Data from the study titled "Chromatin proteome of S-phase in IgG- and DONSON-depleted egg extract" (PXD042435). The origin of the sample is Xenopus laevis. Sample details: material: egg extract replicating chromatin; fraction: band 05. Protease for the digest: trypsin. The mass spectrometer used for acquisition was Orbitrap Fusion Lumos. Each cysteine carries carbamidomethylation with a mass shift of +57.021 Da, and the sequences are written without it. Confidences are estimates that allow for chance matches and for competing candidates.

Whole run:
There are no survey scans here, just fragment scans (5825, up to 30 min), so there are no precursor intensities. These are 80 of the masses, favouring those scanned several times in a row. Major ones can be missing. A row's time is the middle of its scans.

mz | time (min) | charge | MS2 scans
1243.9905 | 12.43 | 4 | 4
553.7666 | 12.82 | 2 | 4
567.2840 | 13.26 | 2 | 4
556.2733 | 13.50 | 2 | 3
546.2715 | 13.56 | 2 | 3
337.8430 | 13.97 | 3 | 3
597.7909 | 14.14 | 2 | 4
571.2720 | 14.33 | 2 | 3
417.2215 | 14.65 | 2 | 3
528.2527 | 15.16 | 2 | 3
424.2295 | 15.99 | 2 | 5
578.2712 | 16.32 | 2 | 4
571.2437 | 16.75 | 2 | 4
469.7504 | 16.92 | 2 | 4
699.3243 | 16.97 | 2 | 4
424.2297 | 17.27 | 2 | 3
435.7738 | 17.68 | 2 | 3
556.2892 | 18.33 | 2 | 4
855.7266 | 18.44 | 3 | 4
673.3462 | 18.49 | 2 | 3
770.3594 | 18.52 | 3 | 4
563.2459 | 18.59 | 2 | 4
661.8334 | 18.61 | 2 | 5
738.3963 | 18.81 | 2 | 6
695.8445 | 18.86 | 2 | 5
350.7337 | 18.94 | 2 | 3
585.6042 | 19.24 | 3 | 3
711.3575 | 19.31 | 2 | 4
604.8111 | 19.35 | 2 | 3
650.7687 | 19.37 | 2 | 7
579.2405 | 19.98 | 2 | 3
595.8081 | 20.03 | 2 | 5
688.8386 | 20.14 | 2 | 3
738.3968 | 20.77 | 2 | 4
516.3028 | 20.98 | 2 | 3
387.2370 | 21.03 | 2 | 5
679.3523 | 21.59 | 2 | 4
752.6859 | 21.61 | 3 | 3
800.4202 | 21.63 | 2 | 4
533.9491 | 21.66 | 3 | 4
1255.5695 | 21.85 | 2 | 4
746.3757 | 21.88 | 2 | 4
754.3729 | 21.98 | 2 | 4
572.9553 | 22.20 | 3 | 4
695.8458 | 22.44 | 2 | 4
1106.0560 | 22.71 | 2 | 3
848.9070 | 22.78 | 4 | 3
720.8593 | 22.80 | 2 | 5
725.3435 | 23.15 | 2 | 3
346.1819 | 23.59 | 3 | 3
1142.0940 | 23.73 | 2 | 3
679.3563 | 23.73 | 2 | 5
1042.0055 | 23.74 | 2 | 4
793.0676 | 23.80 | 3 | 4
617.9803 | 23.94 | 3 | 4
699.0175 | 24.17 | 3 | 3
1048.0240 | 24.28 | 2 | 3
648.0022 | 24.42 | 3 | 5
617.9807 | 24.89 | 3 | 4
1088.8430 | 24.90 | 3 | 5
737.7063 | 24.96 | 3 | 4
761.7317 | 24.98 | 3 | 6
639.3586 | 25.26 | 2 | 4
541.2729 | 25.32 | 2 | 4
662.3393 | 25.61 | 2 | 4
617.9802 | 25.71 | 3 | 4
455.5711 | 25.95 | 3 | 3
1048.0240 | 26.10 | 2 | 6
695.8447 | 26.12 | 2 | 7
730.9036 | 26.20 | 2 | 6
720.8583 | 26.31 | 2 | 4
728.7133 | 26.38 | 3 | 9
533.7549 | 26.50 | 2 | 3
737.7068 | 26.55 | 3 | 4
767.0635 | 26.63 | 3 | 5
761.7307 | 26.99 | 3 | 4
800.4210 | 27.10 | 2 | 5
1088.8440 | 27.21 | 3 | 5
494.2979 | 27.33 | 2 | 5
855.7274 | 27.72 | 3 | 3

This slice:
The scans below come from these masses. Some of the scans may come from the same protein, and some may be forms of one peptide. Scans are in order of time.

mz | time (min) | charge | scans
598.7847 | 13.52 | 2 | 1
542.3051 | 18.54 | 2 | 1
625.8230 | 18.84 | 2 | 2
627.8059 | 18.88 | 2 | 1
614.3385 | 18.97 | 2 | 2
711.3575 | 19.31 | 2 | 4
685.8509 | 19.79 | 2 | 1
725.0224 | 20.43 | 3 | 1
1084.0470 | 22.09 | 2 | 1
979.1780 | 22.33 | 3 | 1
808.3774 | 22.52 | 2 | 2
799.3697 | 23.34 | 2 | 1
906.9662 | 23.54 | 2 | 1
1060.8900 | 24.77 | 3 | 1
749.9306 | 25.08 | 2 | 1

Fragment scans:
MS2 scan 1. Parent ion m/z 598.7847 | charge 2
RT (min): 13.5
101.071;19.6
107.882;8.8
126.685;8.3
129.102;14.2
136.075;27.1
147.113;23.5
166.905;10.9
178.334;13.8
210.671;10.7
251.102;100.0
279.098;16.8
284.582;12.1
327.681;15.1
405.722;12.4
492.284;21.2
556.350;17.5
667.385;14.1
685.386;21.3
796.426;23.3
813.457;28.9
Peak assignments: none
Suggested sequence: no peptide assigned

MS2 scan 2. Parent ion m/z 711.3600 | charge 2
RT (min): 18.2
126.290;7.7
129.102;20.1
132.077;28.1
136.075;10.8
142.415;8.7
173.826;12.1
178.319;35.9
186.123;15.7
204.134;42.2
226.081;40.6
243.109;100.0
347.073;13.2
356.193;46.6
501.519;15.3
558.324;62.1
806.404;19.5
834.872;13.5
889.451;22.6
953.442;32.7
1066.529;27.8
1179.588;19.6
Peak assignments:
b2: 243.11
y6: 558.32
b3: 356.19
y2: 204.13
b2-NH3: 226.08
y9: 953.44
y10: 1066.53
y1-H2O: 129.10
y8: 806.40
y2-H2O: 186.12
Suggested sequence: NQLLM(+15.99)M(+15.99)TPGSIGK, 0.99
Protein: Inner centromere protein A (incenp-a, O13024)

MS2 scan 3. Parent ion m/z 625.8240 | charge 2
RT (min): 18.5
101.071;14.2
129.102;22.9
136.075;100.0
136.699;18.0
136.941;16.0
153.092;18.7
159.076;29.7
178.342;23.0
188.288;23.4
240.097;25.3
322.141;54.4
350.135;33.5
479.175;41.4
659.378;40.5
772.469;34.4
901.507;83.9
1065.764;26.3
Peak assignments:
y7: 901.51
a3: 322.14
b4: 479.18
y6: 772.47
b3: 350.14
y1-H2O: 129.10
Q immonium: 101.07
Suggested sequence: DSFEEVQRLK, 0.40; another sequence or form, 0.60
Protein: Dexamethasone-induced Ras-related protein 1 (rasd1.L, A0A1L8EYT6), if the peptide is right

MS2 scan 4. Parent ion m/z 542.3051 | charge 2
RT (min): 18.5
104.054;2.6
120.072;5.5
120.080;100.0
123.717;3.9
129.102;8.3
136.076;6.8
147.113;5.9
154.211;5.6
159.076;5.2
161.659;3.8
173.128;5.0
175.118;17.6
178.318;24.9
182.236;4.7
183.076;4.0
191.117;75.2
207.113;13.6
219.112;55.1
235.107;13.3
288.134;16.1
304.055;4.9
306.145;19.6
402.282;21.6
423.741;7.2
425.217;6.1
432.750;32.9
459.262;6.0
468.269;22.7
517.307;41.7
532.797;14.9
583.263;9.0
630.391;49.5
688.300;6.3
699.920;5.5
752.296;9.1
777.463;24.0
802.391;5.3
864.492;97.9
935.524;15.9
Peak assignments: none
Suggested sequence: unidentified

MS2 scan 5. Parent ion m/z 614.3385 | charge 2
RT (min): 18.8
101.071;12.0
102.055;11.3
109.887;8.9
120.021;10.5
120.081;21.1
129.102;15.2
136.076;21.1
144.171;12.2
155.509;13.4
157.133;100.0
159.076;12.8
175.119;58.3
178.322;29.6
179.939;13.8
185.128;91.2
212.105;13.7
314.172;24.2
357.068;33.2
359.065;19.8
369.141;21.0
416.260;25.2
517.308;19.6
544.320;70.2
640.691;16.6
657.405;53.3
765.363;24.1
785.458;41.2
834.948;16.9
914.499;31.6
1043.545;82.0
Peak assignments: none
Suggested sequence: unassigned

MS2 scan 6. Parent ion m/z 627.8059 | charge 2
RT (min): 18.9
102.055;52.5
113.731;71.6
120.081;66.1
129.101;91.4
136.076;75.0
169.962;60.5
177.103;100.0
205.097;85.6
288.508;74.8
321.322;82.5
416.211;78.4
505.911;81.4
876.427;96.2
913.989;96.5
Peak assignments:
y7: 876.43
y1-H2O: 129.10
Y immonium: 136.08
Suggested sequence: KYSTSSQYYK, 0.50; another sequence or form, 0.50
Protein: Exonuclease domain-containing protein (XELAEV_18006769mg, A0A974DZW3), if the peptide is right

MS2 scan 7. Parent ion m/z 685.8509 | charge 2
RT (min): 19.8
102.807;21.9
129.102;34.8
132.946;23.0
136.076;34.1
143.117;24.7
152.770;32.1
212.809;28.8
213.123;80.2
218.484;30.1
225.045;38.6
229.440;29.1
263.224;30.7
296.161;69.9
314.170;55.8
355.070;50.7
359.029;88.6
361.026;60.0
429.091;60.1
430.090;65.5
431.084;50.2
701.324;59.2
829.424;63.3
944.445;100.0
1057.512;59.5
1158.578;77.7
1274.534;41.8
Peak assignments:
y7: 944.45
b2: 213.12
y9: 1158.58
b3-H2O: 296.16
y6: 829.42
y5: 701.32
b3: 314.17
Y immonium: 136.08
Suggested sequence: (+42.01)-AVTLDKEAYYR, 0.99
Protein: FACT complex subunit SPT16 (supt16h, Q9W603)

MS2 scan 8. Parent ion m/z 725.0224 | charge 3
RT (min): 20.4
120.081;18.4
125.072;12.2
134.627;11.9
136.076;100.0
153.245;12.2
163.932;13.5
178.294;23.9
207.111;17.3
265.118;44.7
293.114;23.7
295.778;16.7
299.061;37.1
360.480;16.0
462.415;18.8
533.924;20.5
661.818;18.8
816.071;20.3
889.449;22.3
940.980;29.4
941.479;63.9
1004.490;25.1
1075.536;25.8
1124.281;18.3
Peak assignments:
Y immonium: 136.08
y17^2 iso1: 941.48
a2: 265.12
y17^2: 940.98
y10: 1075.54
b2: 293.11
y8: 889.45
y12-H2O^2: 661.82
Suggested sequence: YENELALHQSVESDVNGLR, 0.60; another sequence or form, 0.40

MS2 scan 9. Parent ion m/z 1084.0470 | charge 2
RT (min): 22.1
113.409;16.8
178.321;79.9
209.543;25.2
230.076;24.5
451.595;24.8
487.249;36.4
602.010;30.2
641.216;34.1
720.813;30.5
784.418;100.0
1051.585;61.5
Peak assignments:
y7: 784.42
y10: 1051.59
y4: 487.25
b2: 230.08
Suggested sequence: DNVSETVNSAVPAVPVTPENK, 0.60; another sequence or form, 0.40
Protein: Inner centromere protein A (incenp-a, O13024), if the peptide is right

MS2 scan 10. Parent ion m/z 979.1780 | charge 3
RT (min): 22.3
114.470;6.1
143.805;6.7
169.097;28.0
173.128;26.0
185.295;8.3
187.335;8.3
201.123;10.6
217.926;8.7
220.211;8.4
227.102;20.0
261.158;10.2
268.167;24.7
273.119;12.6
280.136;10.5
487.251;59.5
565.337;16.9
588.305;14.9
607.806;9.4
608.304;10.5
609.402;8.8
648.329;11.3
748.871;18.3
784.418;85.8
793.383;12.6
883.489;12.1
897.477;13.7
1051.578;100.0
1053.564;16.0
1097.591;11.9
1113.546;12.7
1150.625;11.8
Peak assignments:
y10: 1051.58
y7: 784.42
y4: 487.25
int(PA): 169.10
a2: 173.13
int(AVP): 268.17
int(PE): 227.10
b14-NH3^2: 748.87
int(PAVPVT): 565.34
y5: 588.31
int(NSA): 273.12
y8: 883.49
b10: 1097.59
y11: 1150.63
b12-H2O^2: 648.33
b2: 201.12
y2: 261.16
Suggested sequence: TVPEITKDNVSETVNSAVPAVPVTPENK, 0.90
Protein: Inner centromere protein A (incenp-a, O13024)

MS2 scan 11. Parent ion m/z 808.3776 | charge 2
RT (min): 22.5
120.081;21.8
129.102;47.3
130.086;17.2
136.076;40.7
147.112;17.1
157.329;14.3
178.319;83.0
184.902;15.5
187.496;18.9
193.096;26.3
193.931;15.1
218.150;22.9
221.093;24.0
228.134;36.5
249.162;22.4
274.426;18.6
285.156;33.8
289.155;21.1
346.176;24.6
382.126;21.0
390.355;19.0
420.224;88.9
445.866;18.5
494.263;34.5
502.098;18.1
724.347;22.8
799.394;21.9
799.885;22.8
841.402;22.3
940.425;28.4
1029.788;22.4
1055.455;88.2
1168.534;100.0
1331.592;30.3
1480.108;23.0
Peak assignments:
y10: 1168.53
y9: 1055.46
y1-H2O: 129.10
Y immonium: 136.08
b3: 228.13
y4: 494.26
b4: 285.16
y11: 1331.59
y8: 940.43
int(GY-CO): 193.10
int(GY): 221.09
y2: 218.15
y6: 724.35
F immonium: 120.08
y1-NH3: 130.09
y1: 147.11
Suggested sequence: GGLGYLDDTTEFEAK, 0.99
Protein: Tyrosine-protein kinase BAZ1B (baz1b, A8DZJ1)

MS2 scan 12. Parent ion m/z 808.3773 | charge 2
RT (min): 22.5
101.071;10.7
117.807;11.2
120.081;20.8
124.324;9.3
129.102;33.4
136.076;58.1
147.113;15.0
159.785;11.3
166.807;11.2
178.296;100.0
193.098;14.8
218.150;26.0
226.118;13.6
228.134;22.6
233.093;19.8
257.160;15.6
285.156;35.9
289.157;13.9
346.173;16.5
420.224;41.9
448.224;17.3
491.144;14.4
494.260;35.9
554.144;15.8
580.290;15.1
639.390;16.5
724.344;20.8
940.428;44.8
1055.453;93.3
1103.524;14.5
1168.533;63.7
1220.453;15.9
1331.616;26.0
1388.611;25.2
Same precursor as scan 11 and at about the same time. The peaks in common include that scan's y1, y2, y4, y6, y8, y9, y10 and y11.
Peak assignments:
y9: 1055.45
y10: 1168.53
Y immonium: 136.08
y8: 940.43
a5: 420.22
b4: 285.16
y4: 494.26
y1-H2O: 129.10
y2: 218.15
y11: 1331.62
y12: 1388.61
b3: 228.13
y6: 724.34
F immonium: 120.08
b5: 448.22
a4: 257.16
y1: 147.11
Suggested sequence: GGLGYLDDTTEFEAK, 0.99
Protein: Tyrosine-protein kinase BAZ1B (baz1b, A8DZJ1)

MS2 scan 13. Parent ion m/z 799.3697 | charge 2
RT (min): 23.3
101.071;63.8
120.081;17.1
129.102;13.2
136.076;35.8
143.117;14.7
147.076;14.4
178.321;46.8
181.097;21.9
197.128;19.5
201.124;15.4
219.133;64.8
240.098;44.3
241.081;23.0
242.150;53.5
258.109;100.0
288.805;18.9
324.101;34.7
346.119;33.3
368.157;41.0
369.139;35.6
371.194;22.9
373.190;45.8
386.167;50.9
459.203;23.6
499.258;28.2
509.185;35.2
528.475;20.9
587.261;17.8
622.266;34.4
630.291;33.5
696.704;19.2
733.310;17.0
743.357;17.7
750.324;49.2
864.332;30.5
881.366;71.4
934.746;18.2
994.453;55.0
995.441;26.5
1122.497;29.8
Peak assignments:
b7: 881.37
y2: 219.13
Q immonium: 101.07
b8: 994.45
int(QEQ): 386.17
b6: 750.32
int(LQM): 373.19
int(QEQ-H2O): 368.16
Y immonium: 136.08
b4: 509.19
b2: 324.10
b5: 622.27
int(CGQ): 346.12
b7-NH3: 864.33
b9: 1122.50
y4-NH3: 459.20
int(IQE): 371.19
y5-NH3: 587.26
y2-H2O: 201.12
Suggested sequence: YCGQLQMIQEQIS, 0.99

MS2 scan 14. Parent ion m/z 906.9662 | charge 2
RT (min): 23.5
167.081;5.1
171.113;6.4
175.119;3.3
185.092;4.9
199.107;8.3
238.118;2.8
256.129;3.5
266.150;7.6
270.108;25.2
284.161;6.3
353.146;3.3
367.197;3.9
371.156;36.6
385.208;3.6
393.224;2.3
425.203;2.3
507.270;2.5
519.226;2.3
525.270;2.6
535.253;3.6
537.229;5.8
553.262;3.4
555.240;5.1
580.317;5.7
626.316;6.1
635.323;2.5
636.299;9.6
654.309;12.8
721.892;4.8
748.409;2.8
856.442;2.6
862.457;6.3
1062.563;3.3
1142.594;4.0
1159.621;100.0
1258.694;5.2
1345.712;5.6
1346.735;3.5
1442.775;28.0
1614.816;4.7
Peak assignments:
y10: 1159.62
b4: 371.16
y13: 1442.78
int(PGD): 270.11
b7: 654.31
b7-H2O: 636.30
b2: 199.11
int(PSV-H2O): 266.15
a2: 171.11
int(PSV): 284.16
y7: 862.46
a7: 626.32
b6-H2O: 537.23
y10^2: 580.32
y12: 1345.71
y11: 1258.69
int(PS-H2O): 167.08
b6: 555.24
int(PS): 185.09
y13^2: 721.89
y15: 1614.82
y10-NH3: 1142.59
b3: 256.13
int(PGDPSV): 553.26
y1: 175.12
b4-H2O: 353.15
y9: 1062.56
y6: 748.41
b3-H2O: 238.12
y16^2: 856.44
y5: 635.32
y4: 507.27
y3: 393.22
Suggested sequence: TPGDPSVPSLNLQNAFR, 0.99
Protein: FACT complex subunit SPT16 (supt16h, Q9W603)

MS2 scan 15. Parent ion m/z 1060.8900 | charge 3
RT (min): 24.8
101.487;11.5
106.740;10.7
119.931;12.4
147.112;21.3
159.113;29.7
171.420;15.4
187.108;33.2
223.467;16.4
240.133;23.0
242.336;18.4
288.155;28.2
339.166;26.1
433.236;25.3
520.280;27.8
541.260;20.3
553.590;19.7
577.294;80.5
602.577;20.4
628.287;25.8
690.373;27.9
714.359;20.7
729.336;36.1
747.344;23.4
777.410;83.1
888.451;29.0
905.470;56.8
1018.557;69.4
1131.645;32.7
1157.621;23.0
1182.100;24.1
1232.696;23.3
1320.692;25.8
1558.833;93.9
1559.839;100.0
Peak assignments:
y16 iso1: 1559.84
y16: 1558.83
y8: 777.41
y6: 577.29
y10: 1018.56
y9: 905.47
b2: 187.11
y11: 1131.65
a2: 159.11
y9-NH3: 888.45
b3: 288.16
y7: 690.37
y5: 520.28
y4: 433.24
b8-H2O: 747.34
y12: 1232.70
b12-H2O: 1157.62
int(PAA): 240.13
y1: 147.11
Suggested sequence: SVTSTSTTPSLISSATTPAASTLLQSLGSGQTK, 0.90
Protein: MGC115599 protein (MGC115599, Q4KLR3)

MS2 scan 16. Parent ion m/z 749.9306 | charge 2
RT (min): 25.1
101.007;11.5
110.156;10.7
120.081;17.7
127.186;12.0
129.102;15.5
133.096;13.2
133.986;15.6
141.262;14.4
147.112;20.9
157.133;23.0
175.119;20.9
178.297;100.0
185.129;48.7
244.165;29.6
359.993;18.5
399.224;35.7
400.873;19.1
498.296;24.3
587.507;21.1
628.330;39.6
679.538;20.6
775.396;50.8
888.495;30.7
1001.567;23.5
Peak assignments:
y7: 775.40
b2: 185.13
y6: 628.33
b4: 399.22
y8: 888.50
y2: 244.17
b5: 498.30
y9: 1001.57
a2: 157.13
y1: 147.11
F immonium: 120.08
y1-H2O: 129.10
Suggested sequence: ALVDVLLFPSEAPK, 0.99
Protein: Mdm2-binding protein (mtbp, Q6NRW0)

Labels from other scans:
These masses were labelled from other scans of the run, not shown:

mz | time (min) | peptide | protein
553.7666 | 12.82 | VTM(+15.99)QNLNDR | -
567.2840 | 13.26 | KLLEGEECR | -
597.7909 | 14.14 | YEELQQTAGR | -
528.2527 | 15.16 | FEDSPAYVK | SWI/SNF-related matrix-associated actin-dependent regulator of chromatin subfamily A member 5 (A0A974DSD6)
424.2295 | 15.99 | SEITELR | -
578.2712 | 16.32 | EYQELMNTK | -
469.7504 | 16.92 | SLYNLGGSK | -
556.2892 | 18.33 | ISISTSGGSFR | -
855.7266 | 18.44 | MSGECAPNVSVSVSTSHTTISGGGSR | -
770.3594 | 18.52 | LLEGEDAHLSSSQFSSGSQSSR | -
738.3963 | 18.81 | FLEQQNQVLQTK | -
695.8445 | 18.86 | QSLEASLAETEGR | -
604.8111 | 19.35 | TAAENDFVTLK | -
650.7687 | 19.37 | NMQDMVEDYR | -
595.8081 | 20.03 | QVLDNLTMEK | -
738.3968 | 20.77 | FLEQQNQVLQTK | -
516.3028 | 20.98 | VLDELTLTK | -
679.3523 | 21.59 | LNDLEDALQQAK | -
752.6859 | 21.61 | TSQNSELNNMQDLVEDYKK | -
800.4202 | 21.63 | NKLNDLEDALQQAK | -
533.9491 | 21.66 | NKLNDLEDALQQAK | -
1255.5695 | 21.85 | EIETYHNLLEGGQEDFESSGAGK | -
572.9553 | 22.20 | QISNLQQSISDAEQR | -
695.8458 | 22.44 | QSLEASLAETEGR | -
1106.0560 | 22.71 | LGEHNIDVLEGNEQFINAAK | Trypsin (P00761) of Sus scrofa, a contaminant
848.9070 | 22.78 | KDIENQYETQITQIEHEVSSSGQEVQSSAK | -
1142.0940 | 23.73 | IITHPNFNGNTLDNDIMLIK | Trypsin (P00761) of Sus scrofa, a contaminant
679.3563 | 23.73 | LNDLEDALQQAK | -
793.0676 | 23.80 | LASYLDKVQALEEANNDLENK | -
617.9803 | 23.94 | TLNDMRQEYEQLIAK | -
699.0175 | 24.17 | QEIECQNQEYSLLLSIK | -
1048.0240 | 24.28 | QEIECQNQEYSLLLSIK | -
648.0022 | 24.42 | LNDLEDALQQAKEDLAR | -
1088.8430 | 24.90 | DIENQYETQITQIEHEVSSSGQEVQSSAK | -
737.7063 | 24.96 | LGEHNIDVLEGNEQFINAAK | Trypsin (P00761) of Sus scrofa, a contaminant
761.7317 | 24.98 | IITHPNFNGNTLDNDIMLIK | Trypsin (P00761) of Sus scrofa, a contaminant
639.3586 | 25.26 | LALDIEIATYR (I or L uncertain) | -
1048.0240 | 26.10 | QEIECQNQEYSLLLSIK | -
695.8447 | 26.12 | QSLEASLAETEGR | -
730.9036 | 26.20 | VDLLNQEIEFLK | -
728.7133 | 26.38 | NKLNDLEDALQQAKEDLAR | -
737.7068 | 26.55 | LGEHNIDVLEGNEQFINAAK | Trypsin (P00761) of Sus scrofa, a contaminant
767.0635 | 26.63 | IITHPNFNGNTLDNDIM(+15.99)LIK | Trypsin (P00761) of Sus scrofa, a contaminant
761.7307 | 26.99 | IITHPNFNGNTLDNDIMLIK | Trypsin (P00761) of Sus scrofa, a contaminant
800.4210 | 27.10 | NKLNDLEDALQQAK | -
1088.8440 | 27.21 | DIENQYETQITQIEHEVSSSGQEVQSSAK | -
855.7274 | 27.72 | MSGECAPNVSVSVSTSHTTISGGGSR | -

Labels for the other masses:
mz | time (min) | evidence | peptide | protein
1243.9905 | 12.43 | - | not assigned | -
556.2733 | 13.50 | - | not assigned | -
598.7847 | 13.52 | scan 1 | not assigned | -
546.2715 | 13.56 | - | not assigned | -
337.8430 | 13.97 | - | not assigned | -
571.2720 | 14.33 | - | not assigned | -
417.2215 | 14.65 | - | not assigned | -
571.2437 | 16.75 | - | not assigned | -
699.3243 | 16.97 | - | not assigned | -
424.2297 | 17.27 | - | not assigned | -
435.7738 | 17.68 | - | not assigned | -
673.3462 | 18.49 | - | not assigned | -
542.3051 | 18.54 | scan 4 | not assigned | -
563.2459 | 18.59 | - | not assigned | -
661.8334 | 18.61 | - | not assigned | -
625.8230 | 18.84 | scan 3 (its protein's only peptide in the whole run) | DSFEEVQRLK (only a guess) | rasd1.L, if the peptide is right (rests on one peptide)
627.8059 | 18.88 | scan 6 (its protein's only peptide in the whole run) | KYSTSSQYYK (uncertain) | Exonuclease domain-containing protein (A0A974DZW3), if the peptide is right (rests on one peptide)
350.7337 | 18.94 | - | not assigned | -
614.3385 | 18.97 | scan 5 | not assigned | -
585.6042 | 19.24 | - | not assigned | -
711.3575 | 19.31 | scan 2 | NQLLM(+15.99)M(+15.99)TPGSIGK | incenp-a
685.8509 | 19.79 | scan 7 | (+42.01)-AVTLDKEAYYR | supt16h
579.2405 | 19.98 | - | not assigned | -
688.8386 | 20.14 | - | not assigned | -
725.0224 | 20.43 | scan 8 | YENELALHQSVESDVNGLR (uncertain) | -
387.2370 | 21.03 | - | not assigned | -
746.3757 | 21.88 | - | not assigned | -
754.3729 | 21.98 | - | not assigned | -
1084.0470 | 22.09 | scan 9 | DNVSETVNSAVPAVPVTPENK (uncertain) | incenp-a, if the peptide is right
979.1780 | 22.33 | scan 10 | TVPEITKDNVSETVNSAVPAVPVTPENK | incenp-a
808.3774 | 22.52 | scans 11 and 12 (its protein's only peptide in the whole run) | GGLGYLDDTTEFEAK | baz1b (rests on one peptide)
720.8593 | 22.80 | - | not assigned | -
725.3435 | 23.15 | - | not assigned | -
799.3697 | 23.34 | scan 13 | YCGQLQMIQEQIS | -
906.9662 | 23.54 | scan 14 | TPGDPSVPSLNLQNAFR | supt16h
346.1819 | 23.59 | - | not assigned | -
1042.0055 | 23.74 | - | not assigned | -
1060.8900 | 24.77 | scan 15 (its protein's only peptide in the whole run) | SVTSTSTTPSLISSATTPAASTLLQSLGSGQTK | MGC115599 protein (Q4KLR3) (rests on one peptide)
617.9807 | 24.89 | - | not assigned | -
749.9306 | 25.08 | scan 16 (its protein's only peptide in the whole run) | ALVDVLLFPSEAPK | mtbp (rests on one peptide)
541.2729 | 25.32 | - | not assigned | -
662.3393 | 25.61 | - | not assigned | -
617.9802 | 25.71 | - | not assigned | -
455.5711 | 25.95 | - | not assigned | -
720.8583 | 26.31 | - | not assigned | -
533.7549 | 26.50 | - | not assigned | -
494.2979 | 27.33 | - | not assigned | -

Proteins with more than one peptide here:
- Scans 2 and 10: 2 peptides of Inner centromere protein A (incenp-a, O13024). These scans cover residues 179-206 and 463-475 of its 873 residues. Scan 9 may belong here too.
- Scans 7 and 14: 2 peptides of FACT complex subunit SPT16 (supt16h, Q9W603). These scans cover residues 2-12 and 609-625 of its 1035 residues.